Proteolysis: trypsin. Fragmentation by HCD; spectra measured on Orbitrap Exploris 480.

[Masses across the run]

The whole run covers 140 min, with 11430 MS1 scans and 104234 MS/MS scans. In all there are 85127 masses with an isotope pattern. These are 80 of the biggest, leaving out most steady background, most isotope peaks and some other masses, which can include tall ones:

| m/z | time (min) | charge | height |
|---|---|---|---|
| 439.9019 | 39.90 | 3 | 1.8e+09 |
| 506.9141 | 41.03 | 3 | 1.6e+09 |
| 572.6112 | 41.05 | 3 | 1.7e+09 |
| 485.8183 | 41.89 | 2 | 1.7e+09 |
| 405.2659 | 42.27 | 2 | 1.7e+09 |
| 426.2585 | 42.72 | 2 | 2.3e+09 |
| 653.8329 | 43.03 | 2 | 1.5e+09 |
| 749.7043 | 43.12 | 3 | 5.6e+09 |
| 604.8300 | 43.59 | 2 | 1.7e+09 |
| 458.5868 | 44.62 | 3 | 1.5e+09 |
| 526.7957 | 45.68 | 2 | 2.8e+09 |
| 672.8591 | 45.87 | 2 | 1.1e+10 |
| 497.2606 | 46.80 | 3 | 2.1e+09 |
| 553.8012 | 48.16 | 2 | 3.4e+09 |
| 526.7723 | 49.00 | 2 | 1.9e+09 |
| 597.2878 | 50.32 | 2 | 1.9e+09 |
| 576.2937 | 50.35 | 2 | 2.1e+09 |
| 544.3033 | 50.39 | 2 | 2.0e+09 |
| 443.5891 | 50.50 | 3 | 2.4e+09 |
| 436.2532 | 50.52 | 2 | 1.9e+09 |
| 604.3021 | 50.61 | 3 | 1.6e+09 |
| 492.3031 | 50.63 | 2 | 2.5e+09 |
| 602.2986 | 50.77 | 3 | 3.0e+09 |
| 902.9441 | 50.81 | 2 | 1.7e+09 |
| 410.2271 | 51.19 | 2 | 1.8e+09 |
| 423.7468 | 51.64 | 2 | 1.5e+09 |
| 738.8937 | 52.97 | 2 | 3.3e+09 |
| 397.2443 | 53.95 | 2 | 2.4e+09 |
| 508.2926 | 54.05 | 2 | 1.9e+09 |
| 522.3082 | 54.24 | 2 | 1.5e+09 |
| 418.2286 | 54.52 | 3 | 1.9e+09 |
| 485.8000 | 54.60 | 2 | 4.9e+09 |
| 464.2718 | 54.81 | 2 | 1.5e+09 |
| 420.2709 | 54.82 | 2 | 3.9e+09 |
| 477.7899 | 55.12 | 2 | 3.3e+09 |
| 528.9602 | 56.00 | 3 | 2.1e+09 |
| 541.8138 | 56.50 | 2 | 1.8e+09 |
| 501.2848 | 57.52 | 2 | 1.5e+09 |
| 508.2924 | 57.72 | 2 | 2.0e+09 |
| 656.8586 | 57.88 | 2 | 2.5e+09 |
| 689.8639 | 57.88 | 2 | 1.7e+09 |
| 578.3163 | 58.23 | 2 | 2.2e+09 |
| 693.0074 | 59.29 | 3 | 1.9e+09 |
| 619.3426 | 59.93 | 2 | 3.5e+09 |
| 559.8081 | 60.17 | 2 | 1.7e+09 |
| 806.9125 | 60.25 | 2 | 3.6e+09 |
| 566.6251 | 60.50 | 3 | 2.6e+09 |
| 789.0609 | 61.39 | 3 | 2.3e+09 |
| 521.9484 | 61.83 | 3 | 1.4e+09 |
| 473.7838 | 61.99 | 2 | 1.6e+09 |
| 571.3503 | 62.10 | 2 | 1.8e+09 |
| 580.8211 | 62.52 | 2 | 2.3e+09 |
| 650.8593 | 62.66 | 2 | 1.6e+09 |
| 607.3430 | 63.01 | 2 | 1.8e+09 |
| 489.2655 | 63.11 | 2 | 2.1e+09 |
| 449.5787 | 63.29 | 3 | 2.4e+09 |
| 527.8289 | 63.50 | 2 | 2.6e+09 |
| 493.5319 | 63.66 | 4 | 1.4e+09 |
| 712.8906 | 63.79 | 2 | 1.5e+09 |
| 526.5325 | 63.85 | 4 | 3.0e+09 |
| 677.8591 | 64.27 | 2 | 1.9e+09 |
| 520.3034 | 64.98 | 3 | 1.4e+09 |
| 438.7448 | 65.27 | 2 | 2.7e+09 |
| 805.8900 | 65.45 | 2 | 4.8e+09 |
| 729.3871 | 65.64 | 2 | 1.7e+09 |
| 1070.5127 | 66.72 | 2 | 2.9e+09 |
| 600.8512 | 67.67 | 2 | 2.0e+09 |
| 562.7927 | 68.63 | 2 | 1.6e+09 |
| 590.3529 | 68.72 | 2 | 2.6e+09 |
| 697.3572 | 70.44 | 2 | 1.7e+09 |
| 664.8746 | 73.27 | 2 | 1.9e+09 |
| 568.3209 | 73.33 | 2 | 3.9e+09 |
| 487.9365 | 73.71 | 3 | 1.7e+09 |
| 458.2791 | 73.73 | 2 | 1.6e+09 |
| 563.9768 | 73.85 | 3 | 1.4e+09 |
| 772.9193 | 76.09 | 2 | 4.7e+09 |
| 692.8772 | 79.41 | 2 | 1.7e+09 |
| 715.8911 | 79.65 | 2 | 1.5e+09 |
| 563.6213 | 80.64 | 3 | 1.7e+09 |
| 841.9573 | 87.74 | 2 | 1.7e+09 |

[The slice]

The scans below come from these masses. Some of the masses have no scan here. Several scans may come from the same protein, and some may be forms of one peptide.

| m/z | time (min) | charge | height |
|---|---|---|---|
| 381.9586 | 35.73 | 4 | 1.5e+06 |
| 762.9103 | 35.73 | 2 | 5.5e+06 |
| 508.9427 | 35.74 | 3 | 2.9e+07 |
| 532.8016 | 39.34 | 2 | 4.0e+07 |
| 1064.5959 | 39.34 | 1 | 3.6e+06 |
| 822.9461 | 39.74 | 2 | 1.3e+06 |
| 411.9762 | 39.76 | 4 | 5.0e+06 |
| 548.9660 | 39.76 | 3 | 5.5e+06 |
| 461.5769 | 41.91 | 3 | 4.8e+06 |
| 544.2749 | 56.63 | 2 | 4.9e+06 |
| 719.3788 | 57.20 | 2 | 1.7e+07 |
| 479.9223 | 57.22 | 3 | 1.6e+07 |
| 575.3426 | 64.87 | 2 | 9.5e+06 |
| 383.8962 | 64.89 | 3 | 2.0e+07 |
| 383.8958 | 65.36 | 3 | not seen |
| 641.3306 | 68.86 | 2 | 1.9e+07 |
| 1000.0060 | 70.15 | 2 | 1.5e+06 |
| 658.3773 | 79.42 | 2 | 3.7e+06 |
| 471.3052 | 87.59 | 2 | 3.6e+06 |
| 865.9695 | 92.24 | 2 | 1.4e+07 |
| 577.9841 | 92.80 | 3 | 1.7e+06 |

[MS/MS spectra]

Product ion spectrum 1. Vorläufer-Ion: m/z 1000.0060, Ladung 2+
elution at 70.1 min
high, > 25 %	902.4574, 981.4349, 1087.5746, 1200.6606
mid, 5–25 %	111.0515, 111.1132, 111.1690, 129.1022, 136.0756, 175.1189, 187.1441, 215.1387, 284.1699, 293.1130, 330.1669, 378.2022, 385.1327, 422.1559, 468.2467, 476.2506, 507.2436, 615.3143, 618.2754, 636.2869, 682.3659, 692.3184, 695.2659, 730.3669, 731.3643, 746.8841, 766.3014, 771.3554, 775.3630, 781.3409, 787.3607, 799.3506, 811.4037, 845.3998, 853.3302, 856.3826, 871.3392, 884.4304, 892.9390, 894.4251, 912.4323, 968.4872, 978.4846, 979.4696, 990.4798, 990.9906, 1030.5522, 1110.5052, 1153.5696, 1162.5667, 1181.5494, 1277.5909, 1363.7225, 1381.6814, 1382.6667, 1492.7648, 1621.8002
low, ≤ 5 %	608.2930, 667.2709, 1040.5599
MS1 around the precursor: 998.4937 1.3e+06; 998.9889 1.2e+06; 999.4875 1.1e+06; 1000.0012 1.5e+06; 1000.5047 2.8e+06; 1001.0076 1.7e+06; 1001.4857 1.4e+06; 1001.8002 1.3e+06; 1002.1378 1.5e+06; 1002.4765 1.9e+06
Best candidate: TLYEEYLGKPLSETAER 99%
From: NADH:ubiquinone oxidoreductase (DWX27_07380, A0A412PAX5, Bacteroides intestinalis)
Identified fragments:
136.0756	Y immonium
175.1189	y1
187.1441	a2
215.1387	b2
293.1130	internal YE
330.1669	internal LSE
378.2022	b3
422.1559	internal YEE
476.2506	y4
507.2436	b4
608.2930	a5
618.2754	b5-H2O
636.2869	b5
682.3659	y12(2+)
692.3184	y6
746.8841	y13(2+)
771.3554	a6
781.3409	b6-H2O
799.3506	b6
811.4037	y14(2+)
892.9390	y15(2+)
894.4251	b7-H2O
902.4574	y8
912.4323	b7
990.9906	p-H2O(2+)
1030.5522	y9
1087.5746	y10
1200.6606	y11
1363.7225	y12
1492.7648	y13
1621.8002	y14

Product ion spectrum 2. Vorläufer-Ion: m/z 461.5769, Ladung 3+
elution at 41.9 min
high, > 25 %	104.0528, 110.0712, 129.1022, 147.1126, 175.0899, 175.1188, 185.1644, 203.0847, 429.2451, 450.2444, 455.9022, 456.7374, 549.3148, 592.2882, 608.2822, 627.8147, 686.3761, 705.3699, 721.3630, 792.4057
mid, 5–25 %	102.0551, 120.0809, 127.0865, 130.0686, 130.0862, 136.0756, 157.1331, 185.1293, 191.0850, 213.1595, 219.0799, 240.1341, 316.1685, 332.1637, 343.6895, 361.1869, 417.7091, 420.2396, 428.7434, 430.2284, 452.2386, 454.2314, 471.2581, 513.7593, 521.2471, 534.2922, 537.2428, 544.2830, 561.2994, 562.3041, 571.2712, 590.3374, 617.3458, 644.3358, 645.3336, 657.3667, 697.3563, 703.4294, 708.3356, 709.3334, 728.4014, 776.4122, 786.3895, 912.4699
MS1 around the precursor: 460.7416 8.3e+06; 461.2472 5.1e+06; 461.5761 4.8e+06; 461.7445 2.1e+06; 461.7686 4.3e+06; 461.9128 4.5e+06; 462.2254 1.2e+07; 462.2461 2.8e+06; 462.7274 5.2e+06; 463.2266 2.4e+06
Best candidate: KLDNPEHVQFR 99%
From: DUF4296 domain-containing protein (DWW10_19670, A0A412XX17, Bacteroides intestinalis)
Identified fragments:
102.0551	E immonium
110.0712	H immonium
120.0809	F immonium
175.1188	y1
343.6895	y5(2+)
417.7091	b7(2+)
450.2444	y3
454.2314	b4-NH3
455.9022	p-NH3(3+)
456.7374	y7(2+)
471.2581	b4
513.7593	y8(2+)
549.3148	y4
571.2712	y9(2+)
627.8147	y10(2+)
686.3761	y5
697.3563	b6
912.4699	y7
Further peaks fit a co-eluting peptide: M(+15.99)AIANTMR (2+), giving b2 219.0799, b3 332.1637, y4 521.2471, y5 592.2882, y6 705.3699, y7 776.4122

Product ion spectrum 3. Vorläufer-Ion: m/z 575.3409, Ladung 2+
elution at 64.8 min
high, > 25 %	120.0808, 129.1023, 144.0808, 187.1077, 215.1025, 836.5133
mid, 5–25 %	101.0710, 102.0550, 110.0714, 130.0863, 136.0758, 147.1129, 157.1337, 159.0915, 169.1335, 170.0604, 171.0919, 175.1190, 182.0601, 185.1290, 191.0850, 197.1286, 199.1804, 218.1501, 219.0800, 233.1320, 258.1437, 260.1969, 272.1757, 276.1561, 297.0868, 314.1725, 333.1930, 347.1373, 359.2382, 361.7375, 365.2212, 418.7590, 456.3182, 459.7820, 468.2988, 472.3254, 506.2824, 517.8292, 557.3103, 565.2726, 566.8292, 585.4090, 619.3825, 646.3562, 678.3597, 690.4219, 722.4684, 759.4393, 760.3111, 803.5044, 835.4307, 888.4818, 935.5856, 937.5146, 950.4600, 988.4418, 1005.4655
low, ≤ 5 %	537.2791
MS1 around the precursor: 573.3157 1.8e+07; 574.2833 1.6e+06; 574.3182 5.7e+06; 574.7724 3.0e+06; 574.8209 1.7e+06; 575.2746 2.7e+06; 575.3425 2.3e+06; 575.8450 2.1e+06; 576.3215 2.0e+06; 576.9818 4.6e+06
Best candidate: DVVNHLIAIR 99%
From: DUF4296 domain-containing protein (DWW10_19670, A0A412XX17, Bacteroides intestinalis)
Identified fragments:
110.0714	H immonium
175.1190	y1
187.1077	a2
215.1025	b2
314.1725	b3
359.2382	y3
361.7375	y6(2+)
418.7590	y7(2+)
459.7820	y8-NH3(2+)
468.2988	y8(2+)
472.3254	y4
517.8292	y9(2+)
537.2791	a5
565.2726	b5
566.8292	p-NH3(2+)
585.4090	y5
678.3597	b6
722.4684	y6
836.5133	y7
935.5856	y8
Further peaks fit a co-eluting peptide: M(+15.99)AQIAYPVIK (2+), giving y1 147.1129, b2 219.0800, y2 260.1969, b3 347.1373, y4 456.3182, y5 619.3825, y6 690.4219, y7 803.5044

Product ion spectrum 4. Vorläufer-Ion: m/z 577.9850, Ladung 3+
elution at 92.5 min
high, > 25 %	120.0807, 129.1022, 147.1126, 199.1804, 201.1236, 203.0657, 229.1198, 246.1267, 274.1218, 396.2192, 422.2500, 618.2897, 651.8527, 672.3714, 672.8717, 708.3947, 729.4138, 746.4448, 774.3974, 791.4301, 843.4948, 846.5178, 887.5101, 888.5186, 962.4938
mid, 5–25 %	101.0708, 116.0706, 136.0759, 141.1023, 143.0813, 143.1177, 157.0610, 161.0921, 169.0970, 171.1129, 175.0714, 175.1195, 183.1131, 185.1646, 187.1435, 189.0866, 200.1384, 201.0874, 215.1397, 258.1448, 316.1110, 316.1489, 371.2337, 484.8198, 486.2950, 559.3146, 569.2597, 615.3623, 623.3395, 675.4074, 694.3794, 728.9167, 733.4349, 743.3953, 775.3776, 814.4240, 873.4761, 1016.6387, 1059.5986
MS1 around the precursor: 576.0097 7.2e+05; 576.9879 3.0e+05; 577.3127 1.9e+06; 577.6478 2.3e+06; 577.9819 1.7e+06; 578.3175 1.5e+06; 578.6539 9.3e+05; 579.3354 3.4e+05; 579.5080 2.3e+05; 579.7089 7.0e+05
Best candidate: AALGEEFGLPAGTLVTGK isolated at M+1 80%; something unlisted 20%
From: NADH:ubiquinone oxidoreductase (DWX27_07380, A0A412PAX5, Bacteroides intestinalis), if the peptide is right
Identified fragments:
120.0807	F immonium
129.1022	y1-H2O
143.0813	b2
147.1126	y1
258.1448	internal VTG
422.2500	y9(2+)
675.4074	y7
729.4138	y8-NH3
746.4448	y8
775.3776	b8
843.4948	y9

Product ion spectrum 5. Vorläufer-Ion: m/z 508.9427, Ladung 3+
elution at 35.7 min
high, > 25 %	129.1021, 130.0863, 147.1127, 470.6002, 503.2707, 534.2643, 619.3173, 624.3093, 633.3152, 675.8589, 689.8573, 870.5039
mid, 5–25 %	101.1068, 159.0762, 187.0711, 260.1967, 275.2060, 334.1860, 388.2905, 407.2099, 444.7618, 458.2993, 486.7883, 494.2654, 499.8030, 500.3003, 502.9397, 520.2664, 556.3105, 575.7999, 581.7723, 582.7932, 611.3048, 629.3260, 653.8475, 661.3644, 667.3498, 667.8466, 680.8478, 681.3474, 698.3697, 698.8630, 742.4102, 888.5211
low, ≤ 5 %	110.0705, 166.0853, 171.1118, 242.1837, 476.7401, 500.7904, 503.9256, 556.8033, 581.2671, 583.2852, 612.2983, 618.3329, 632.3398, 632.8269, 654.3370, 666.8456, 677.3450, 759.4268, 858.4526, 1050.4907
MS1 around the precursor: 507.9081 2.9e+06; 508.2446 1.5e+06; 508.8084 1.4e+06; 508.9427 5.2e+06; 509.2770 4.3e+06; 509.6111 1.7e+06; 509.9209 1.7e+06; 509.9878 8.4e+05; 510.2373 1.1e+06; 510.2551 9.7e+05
Best candidate: DAARPRPSSEPTLK 99%
From: DUF4296 domain-containing protein (DWW10_19670, A0A412XX17, Bacteroides intestinalis)
Identified fragments:
101.1068	K immonium
129.1021	y1-H2O
130.0863	y1-NH3
147.1127	y1
159.0762	a2
187.0711	b2
260.1967	y2
334.1860	b6(2+)
458.2993	y4
470.6002	y13(3+)
502.9397	p-H2O(3+)
503.2707	p-NH3(3+)
534.2643	b10(2+)
556.3105	y10(2+)
582.7932	b11(2+)
624.3093	b12-H2O(2+)
633.3152	b12(2+)
661.3644	y12-NH3(2+)
680.8478	b13-H2O(2+)
681.3474	b13-NH3(2+)
689.8573	b13(2+)
858.4526	y8
1050.4907	b10-NH3

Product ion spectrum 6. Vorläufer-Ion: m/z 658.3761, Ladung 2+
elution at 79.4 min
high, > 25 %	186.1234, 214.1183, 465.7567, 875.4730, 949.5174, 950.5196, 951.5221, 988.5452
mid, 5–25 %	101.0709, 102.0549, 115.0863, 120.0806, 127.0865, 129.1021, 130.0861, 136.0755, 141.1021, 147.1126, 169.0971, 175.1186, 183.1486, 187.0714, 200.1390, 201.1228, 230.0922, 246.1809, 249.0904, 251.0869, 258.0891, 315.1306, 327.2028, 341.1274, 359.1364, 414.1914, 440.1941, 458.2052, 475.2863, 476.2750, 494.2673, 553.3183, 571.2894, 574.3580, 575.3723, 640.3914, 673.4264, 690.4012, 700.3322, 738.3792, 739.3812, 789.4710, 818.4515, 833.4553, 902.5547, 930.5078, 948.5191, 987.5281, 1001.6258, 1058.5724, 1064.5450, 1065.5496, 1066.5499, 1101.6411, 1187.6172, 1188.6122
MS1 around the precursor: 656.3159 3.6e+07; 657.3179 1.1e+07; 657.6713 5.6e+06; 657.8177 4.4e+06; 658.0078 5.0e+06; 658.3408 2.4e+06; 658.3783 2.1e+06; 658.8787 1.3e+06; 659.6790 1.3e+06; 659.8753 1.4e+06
Best candidate: GEQVIVLTDLTK 90%
From: Putative ABC transporter ATP-binding protein YxlF (yxlF_1, A0A6N2XLF1, Bacteroides intestinalis)
Identified fragments:
101.0709	Q immonium
102.0549	E immonium
129.1021	y1-H2O
130.0861	y1-NH3
147.1126	y1
187.0714	b2
315.1306	b3
414.1914	b4
476.2750	y4
690.4012	y6
789.4710	y7
902.5547	y8
1001.6258	y9
Further peaks fit a co-eluting peptide: NVPC(+57.02)TVIEAGPC(+57.02)VVTQVK (3+), giving b2 214.1183, y2 246.1809, y4 475.2863, y5 574.3580, y6 673.4264, y7 833.4553, y8 930.5078, y9 987.5281, y10 1058.5724

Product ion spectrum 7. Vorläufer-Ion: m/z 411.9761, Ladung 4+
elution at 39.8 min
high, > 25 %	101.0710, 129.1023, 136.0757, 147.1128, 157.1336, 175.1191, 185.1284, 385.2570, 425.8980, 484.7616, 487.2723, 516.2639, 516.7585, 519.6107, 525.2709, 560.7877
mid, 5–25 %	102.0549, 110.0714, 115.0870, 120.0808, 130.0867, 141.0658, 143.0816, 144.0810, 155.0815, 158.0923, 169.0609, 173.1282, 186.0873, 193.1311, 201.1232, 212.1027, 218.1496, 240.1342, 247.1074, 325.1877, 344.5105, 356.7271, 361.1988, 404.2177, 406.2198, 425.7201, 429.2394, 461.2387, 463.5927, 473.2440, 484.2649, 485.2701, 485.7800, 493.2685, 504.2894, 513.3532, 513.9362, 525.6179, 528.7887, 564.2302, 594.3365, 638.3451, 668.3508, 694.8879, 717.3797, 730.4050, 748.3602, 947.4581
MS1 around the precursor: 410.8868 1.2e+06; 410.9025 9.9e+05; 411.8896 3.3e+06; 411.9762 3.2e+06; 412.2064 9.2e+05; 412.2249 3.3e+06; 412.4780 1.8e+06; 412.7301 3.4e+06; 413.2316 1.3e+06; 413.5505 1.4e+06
Best candidate: ANALYREDAQKPLR 99%
From: NADH:ubiquinone oxidoreductase (DWX27_07380, A0A412PAX5, Bacteroides intestinalis)
Identified fragments:
101.0710	Q immonium
102.0549	E immonium
136.0757	Y immonium
158.0923	a2
169.0609	b2-NH3
175.1191	y1
186.0873	b2
193.1311	y3(2+)
356.7271	y6(2+)
385.2570	y3
425.8980	y10(3+)
463.5927	y11(3+)
487.2723	y12(3+)
504.2894	internal ALYR
513.3532	y4
638.3451	y10(2+)
694.8879	y11(2+)
730.4050	y12(2+)

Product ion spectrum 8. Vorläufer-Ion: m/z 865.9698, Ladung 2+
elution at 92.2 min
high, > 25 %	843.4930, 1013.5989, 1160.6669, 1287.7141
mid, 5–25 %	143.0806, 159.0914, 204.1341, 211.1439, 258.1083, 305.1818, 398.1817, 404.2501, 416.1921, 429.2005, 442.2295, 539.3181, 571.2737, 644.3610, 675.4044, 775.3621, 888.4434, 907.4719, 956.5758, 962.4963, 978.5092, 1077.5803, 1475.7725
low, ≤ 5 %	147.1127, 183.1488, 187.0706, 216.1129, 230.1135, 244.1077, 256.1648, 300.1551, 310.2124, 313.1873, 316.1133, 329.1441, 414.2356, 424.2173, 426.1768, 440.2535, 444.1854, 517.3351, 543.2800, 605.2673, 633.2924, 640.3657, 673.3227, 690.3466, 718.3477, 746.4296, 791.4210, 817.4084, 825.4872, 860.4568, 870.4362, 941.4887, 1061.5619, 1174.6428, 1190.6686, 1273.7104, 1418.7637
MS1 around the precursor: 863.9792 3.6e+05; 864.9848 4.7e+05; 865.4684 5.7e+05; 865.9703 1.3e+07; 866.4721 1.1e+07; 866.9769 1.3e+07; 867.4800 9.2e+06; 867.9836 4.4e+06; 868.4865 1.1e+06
Best candidate: AALGEEFGLPAGTLVTGK 99%
From: NADH:ubiquinone oxidoreductase (DWX27_07380, A0A412PAX5, Bacteroides intestinalis)
Identified fragments:
143.0806	b2
147.1127	y1
183.1488	internal LP-CO
187.0706	internal GE
204.1341	y2
211.1439	internal LP
230.1135	internal AGT
256.1648	b3
300.1551	internal LGE
305.1818	y3
313.1873	b4
316.1133	internal GEE
404.2501	y4
414.2356	a5
424.2173	b5-H2O
429.2005	internal LGEE
440.2535	internal PAGTL
442.2295	b5
517.3351	y5
539.3181	internal PAGTLV
543.2800	a6
571.2737	b6
675.4044	y7
775.3621	b8
825.4872	y9-H2O
843.4930	y9
860.4568	a9
870.4362	b9-H2O
888.4434	b9
956.5758	y10
1013.5989	y11
1160.6669	y12
1418.7637	y14
1475.7725	y15

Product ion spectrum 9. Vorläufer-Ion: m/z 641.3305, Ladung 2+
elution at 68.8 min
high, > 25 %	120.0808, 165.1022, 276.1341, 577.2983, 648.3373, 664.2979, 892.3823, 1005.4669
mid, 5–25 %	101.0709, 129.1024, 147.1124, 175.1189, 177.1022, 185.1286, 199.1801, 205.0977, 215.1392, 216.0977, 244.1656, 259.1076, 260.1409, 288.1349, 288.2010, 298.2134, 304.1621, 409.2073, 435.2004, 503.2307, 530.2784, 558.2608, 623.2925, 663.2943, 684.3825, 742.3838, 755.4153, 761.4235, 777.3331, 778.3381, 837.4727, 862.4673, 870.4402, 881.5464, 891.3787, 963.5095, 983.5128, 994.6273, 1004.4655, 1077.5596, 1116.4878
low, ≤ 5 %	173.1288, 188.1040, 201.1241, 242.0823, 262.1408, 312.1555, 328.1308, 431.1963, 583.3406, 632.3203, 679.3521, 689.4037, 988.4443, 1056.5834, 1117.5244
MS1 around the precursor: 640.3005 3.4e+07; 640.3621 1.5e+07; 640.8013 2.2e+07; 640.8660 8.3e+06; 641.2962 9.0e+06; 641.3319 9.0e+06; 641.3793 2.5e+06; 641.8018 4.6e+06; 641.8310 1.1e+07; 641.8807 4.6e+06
Best candidate: GFNTTIAPAFDK 99%
From: NADH:ubiquinone oxidoreductase (DWX27_07380, A0A412PAX5, Bacteroides intestinalis)
Identified fragments:
120.0808	F immonium
129.1024	y1-H2O
147.1124	y1
177.1022	a2
205.0977	b2
262.1408	y2
409.2073	y3
431.1963	internal PAFD
503.2307	b5-H2O
530.2784	y10-H2O(2+)
577.2983	y5
632.3203	p-H2O(2+)
648.3373	y6
761.4235	y7
862.4673	y8
963.5095	y9
1077.5596	y10
1117.5244	b11-H2O
Further peaks fit a co-eluting peptide: FQLNNPMMER (2+), giving y1 175.1189, b2 276.1341, y2 304.1621, y3 435.2004, y5 663.2943, y7 891.3787, y8 1004.4655

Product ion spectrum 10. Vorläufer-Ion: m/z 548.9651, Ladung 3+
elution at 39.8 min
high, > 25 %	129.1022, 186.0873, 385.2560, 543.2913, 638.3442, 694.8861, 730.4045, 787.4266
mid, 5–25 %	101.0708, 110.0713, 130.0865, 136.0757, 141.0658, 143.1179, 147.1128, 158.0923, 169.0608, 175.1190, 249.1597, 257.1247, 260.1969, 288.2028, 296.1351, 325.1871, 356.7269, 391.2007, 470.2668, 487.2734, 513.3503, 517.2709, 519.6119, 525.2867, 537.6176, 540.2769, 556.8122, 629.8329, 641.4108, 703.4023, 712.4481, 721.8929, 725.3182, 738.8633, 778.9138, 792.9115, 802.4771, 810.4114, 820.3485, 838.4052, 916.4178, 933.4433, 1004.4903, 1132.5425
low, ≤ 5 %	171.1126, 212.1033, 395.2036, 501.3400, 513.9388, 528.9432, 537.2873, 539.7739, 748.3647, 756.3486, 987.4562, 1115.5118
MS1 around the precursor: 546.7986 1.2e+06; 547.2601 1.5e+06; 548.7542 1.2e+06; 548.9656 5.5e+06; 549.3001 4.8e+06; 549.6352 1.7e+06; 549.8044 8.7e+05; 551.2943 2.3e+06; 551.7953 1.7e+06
The same neutral mass as scan 7, at another charge and at about the same time. The peaks in common include that scan's y1, y3, y4, y6(2+), y10(2+), y11(2+), y12(2+) and y12(3+).
Best candidate: ANALYREDAQKPLR 99%
From: NADH:ubiquinone oxidoreductase (DWX27_07380, A0A412PAX5, Bacteroides intestinalis)
Identified fragments:
101.0708	Q immonium
136.0757	Y immonium
158.0923	a2
169.0608	b2-NH3
175.1190	y1
186.0873	b2
257.1247	b3
288.2028	y2
356.7269	y6(2+)
385.2560	y3
487.2734	y12(3+)
513.3503	y4
525.2867	y13(3+)
543.2913	p-NH3(3+)
556.8122	y9(2+)
629.8329	y10-NH3(2+)
638.3442	y10(2+)
641.4108	y5
694.8861	y11(2+)
712.4481	y6
721.8929	y12-NH3(2+)
730.4045	y12(2+)
778.9138	y13-NH3(2+)
787.4266	y13(2+)
916.4178	b8-NH3
933.4433	b8
987.4562	b9-NH3
1115.5118	b10-NH3
1132.5425	b10
Further peaks fit a co-eluting peptide: SAHVSDAGIIK (2+), giving y1 147.1128, y2 260.1969, b3 296.1351, b4 395.2036, y5 501.3400, y7 703.4023, b8 725.3182, b9 838.4052

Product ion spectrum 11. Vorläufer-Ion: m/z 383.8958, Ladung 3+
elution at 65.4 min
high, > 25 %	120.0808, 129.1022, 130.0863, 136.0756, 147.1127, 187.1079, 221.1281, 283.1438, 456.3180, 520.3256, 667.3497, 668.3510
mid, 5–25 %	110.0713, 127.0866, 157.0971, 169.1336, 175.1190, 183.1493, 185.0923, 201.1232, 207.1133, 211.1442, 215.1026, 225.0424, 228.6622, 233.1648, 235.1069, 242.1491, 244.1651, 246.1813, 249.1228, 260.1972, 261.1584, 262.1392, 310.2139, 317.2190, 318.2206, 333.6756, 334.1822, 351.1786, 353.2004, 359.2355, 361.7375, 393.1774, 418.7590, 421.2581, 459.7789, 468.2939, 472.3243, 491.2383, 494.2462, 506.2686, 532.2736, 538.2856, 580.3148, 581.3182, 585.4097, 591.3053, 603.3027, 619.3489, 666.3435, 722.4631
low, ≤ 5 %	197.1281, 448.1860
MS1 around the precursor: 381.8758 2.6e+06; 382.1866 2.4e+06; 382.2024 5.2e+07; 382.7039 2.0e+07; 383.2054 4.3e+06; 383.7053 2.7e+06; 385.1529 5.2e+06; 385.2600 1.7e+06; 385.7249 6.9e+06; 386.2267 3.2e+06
The same neutral mass as scan 3, in a different charge state. The peaks in common include scan 3's b2, y1, y4, y5, y6, y6(2+), y7(2+) and y8(2+).
Best candidate: DVVNHLIAIR 99%
From: DUF4296 domain-containing protein (DWW10_19670, A0A412XX17, Bacteroides intestinalis)
Identified fragments:
110.0713	H immonium
175.1190	y1
187.1079	a2
215.1026	b2
283.1438	b5(2+)
351.1786	internal VNH
361.7375	y6(2+)
418.7590	y7(2+)
459.7789	y8-NH3(2+)
468.2939	y8(2+)
472.3243	y4
585.4097	y5
722.4631	y6

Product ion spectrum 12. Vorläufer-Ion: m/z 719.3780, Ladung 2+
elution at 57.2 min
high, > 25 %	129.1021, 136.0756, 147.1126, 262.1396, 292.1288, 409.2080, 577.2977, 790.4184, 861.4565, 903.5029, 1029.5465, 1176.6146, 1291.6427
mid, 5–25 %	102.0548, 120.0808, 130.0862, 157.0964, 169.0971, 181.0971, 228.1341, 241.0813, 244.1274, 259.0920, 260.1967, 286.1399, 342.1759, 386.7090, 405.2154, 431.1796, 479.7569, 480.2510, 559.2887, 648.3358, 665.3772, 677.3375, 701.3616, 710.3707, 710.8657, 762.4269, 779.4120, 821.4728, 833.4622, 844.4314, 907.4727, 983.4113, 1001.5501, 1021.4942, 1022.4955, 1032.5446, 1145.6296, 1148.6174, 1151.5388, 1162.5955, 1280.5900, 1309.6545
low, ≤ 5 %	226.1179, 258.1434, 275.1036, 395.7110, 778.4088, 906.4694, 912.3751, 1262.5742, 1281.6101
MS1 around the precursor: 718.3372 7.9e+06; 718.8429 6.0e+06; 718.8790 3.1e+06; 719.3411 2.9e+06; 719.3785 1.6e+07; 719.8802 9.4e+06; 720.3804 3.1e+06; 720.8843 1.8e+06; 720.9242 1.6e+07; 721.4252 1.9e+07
Against scan 9, the neutral mass is about 156.10 Da heavier. The peaks in common include scan 9's y1, y2, y3, y5 and y6.
Best candidate: RGFNTTIAPAFDK 99%
From: NADH:ubiquinone oxidoreductase (DWX27_07380, A0A412PAX5, Bacteroides intestinalis)
Identified fragments:
120.0808	F immonium
129.1021	y1-H2O
130.0862	y1-NH3
147.1126	y1
169.0971	internal AP
244.1274	y2-H2O
262.1396	y2
386.7090	b7-H2O(2+)
395.7110	b7(2+)
409.2080	y3
479.7569	b9(2+)
559.2887	y5-H2O
577.2977	y5
648.3358	y6
677.3375	b6
710.3707	p-H2O(2+)
710.8657	p-NH3(2+)
762.4269	a7
790.4184	b7
833.4622	a8
844.4314	b8-NH3
861.4565	b8
1001.5501	a10
1029.5465	b10
1148.6174	a11
1176.6146	b11
1291.6427	b12
Further peaks fit a co-eluting peptide: YQIEPFRVEQK (2+), giving b2 292.1288, b3 405.2154, y7 903.5029, y8 1032.5446, y9 1145.6296, b9 1162.5955

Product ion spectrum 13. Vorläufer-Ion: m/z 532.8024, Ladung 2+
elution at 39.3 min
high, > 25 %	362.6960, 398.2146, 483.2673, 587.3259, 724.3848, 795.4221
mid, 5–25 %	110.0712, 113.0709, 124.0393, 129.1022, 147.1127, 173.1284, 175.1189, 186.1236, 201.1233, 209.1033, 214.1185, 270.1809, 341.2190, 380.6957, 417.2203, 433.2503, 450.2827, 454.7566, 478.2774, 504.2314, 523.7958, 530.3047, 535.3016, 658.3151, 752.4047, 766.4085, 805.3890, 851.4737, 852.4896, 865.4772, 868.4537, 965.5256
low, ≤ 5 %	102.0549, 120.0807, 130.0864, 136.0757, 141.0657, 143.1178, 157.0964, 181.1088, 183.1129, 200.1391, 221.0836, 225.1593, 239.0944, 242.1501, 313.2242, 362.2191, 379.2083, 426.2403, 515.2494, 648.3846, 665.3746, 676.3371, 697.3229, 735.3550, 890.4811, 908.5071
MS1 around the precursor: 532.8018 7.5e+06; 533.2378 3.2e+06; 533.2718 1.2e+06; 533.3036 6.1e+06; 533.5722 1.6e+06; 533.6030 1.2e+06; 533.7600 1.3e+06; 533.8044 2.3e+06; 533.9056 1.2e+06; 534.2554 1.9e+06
Best candidate: VGIAHGLGNAR 99%
From: NADH:ubiquinone oxidoreductase (DWX27_07380, A0A412PAX5, Bacteroides intestinalis)
Identified fragments:
110.0712	H immonium
129.1022	a2
157.0964	b2
175.1189	y1
181.1088	internal AH-CO
209.1033	internal AH
242.1501	internal GIA
270.1809	b3
313.2242	a4
341.2190	b4
362.6960	y7(2+)
379.2083	internal GIAH
398.2146	y8(2+)
417.2203	y4
450.2827	a5
454.7566	y9(2+)
478.2774	b5
483.2673	y10(2+)
523.7958	p-H2O(2+)
530.3047	y5
535.3016	b6
587.3259	y6
648.3846	b7
724.3848	y7
795.4221	y8
890.4811	b10
908.5071	y9
965.5256	y10

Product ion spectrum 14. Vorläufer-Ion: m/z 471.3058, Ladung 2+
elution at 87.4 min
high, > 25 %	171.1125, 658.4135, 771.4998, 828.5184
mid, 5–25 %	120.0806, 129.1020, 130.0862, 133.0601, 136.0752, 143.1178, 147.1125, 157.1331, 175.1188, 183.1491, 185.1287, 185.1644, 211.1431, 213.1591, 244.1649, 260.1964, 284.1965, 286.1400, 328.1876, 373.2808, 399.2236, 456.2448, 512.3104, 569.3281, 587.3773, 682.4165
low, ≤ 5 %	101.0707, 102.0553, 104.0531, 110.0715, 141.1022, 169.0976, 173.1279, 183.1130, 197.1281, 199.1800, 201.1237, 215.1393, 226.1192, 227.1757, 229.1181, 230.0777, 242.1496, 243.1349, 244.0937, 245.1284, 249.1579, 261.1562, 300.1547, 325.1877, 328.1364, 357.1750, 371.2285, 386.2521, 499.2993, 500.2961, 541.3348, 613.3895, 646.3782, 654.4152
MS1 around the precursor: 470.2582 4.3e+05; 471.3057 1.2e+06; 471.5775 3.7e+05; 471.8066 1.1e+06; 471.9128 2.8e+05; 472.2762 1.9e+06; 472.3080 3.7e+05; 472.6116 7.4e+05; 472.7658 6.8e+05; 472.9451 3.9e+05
Best candidate: LGLADVLIK 99%
From: Putative ABC transporter ATP-binding protein YxlF (yxlF_1, A0A6N2XLF1, Bacteroides intestinalis)
Identified fragments:
129.1020	y1-H2O
130.0862	y1-NH3
143.1178	a2
147.1125	y1
157.1331	internal LA-CO
171.1125	b2
185.1287	internal LA
185.1644	internal VL-CO
199.1800	internal LI-CO
213.1591	internal VL
227.1757	internal LI
242.1496	internal GLA
260.1964	y2
284.1965	b3
286.1400	internal ADV
300.1547	internal LAD
328.1876	internal DVL
357.1750	internal GLAD
373.2808	y3
386.2521	y7(2+)
399.2236	internal LADV
541.3348	a6
569.3281	b6
587.3773	y5
654.4152	a7
658.4135	y6
682.4165	b7
771.4998	y7
828.5184	y8

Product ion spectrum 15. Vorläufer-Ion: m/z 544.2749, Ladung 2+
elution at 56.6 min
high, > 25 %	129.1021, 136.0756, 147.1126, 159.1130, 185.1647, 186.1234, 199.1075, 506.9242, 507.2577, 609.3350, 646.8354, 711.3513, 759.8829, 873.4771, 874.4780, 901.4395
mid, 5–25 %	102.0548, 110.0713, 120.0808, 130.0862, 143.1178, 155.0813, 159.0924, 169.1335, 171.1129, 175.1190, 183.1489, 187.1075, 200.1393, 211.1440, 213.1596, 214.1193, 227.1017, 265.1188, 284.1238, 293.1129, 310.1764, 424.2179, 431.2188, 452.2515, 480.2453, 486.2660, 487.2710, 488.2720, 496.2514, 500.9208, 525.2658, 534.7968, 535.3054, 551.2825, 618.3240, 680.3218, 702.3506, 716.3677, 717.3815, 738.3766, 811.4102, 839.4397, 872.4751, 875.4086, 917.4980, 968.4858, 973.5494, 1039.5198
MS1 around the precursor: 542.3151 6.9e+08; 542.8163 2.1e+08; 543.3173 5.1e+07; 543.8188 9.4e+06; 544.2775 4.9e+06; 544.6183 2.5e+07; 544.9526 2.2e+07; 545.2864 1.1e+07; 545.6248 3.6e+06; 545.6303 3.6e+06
Best candidate: SVYEIYTGR 99%
From: NADH:ubiquinone oxidoreductase (DWX27_07380, A0A412PAX5, Bacteroides intestinalis)
Identified fragments:
102.0548	E immonium
136.0756	Y immonium
159.1130	a2
175.1190	y1
187.1075	b2
496.2514	y4
609.3350	y5
738.3766	y6
901.4395	y7
Further peaks fit a co-eluting peptide: IPEGPVAEKWTNYK (3+), giving y1 147.1126, b2 211.1440, y2 310.1764, y3 424.2179, y4 525.2658, y6 839.4397, y7 968.4858, y8 1039.5198

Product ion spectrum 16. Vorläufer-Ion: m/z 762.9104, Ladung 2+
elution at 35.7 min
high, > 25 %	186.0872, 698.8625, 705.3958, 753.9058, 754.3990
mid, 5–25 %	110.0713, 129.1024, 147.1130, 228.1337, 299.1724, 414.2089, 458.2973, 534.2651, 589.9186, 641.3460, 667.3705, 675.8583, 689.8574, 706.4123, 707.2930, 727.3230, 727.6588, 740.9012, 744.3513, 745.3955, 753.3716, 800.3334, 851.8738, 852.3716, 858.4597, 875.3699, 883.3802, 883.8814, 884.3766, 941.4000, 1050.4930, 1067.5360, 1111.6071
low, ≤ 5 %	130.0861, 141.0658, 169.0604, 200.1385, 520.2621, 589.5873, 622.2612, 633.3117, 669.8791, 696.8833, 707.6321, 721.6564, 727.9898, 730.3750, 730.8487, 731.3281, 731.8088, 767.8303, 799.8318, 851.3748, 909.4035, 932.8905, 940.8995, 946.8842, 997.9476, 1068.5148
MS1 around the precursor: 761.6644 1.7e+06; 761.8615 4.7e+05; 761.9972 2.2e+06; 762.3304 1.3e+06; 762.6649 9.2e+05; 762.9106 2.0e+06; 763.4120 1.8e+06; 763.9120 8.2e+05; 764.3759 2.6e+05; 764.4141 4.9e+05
The same neutral mass as scan 5, in a different charge state and at about the same time. Recurring here: that scan's b10(2+), b12(2+), b13(2+), y1, y4 and y8.
Best candidate: DAARPRPSSEPTLK 99%
From: DUF4296 domain-containing protein (DWW10_19670, A0A412XX17, Bacteroides intestinalis)
Identified fragments:
129.1024	y1-H2O
130.0861	y1-NH3
147.1130	y1
169.0604	b2-H2O
414.2089	b4
458.2973	y4
534.2651	b10(2+)
633.3117	b12(2+)
667.3705	b6
669.8791	y12(2+)
689.8574	b13(2+)
696.8833	y13-NH3(2+)
705.3958	y13(2+)
753.9058	p-H2O(2+)
754.3990	p-NH3(2+)
858.4597	y8
1050.4930	b10-NH3
1111.6071	y10

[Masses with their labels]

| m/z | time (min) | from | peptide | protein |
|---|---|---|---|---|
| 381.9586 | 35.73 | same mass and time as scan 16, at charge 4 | DAARPRPSSEPTLK | DUF4296 domain-containing protein (A0A412XX17) |
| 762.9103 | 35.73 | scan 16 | DAARPRPSSEPTLK | DUF4296 domain-containing protein (A0A412XX17) |
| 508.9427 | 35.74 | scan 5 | DAARPRPSSEPTLK | DUF4296 domain-containing protein (A0A412XX17) |
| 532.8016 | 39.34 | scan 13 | VGIAHGLGNAR | NADH:ubiquinone oxidoreductase (A0A412PAX5) |
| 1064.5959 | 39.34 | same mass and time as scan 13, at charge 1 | VGIAHGLGNAR | NADH:ubiquinone oxidoreductase (A0A412PAX5) |
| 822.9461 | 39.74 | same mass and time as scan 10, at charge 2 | ANALYREDAQKPLR | NADH:ubiquinone oxidoreductase (A0A412PAX5) |
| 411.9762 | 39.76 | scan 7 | ANALYREDAQKPLR | NADH:ubiquinone oxidoreductase (A0A412PAX5) |
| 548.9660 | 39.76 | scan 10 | ANALYREDAQKPLR | NADH:ubiquinone oxidoreductase (A0A412PAX5) |
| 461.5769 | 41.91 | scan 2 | KLDNPEHVQFR | DUF4296 domain-containing protein (A0A412XX17) |
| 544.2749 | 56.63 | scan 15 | SVYEIYTGR | NADH:ubiquinone oxidoreductase (A0A412PAX5) |
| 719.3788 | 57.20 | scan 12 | RGFNTTIAPAFDK | NADH:ubiquinone oxidoreductase (A0A412PAX5) |
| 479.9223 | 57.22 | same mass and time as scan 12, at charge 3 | RGFNTTIAPAFDK | NADH:ubiquinone oxidoreductase (A0A412PAX5) |
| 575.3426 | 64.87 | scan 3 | DVVNHLIAIR | DUF4296 domain-containing protein (A0A412XX17) |
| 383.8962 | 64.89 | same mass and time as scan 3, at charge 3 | DVVNHLIAIR | DUF4296 domain-containing protein (A0A412XX17) |
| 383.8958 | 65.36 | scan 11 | DVVNHLIAIR | DUF4296 domain-containing protein (A0A412XX17) |
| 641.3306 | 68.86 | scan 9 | GFNTTIAPAFDK | NADH:ubiquinone oxidoreductase (A0A412PAX5) |
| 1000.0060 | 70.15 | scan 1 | TLYEEYLGKPLSETAER | NADH:ubiquinone oxidoreductase (A0A412PAX5) |
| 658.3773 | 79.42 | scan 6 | GEQVIVLTDLTK | Putative ABC transporter ATP-binding protein YxlF (A0A6N2XLF1) |
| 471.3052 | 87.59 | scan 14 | LGLADVLIK | Putative ABC transporter ATP-binding protein YxlF (A0A6N2XLF1) |
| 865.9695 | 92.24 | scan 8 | AALGEEFGLPAGTLVTGK | NADH:ubiquinone oxidoreductase (A0A412PAX5) |
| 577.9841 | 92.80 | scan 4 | AALGEEFGLPAGTLVTGK isolated at M+1 (uncertain) | NADH:ubiquinone oxidoreductase (A0A412PAX5), if the peptide is right |

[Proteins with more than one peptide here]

- Scans 1, 7, 8, 9, 10, 12, 13 and 15: 7 peptides of NADH:ubiquinone oxidoreductase (DWX27_07380, A0A412PAX5, Bacteroides intestinalis). These scans cover residues 179-191, 243-260, 444-452, 482-492, 537-550 and 560-576 of its 588 residues. Scan 4 may belong here too.
- Scans 2, 3, 5, 11 and 16: 3 peptides of DUF4296 domain-containing protein (DWW10_19670, A0A412XX17, Bacteroides intestinalis). These scans cover residues 109-118 and 300-324 of its 328 residues.
- Scans 6 and 14: 2 peptides of Putative ABC transporter ATP-binding protein YxlF (yxlF_1, A0A6N2XLF1, Bacteroides intestinalis). These scans cover residues 2-13 and 145-153 of its 249 residues.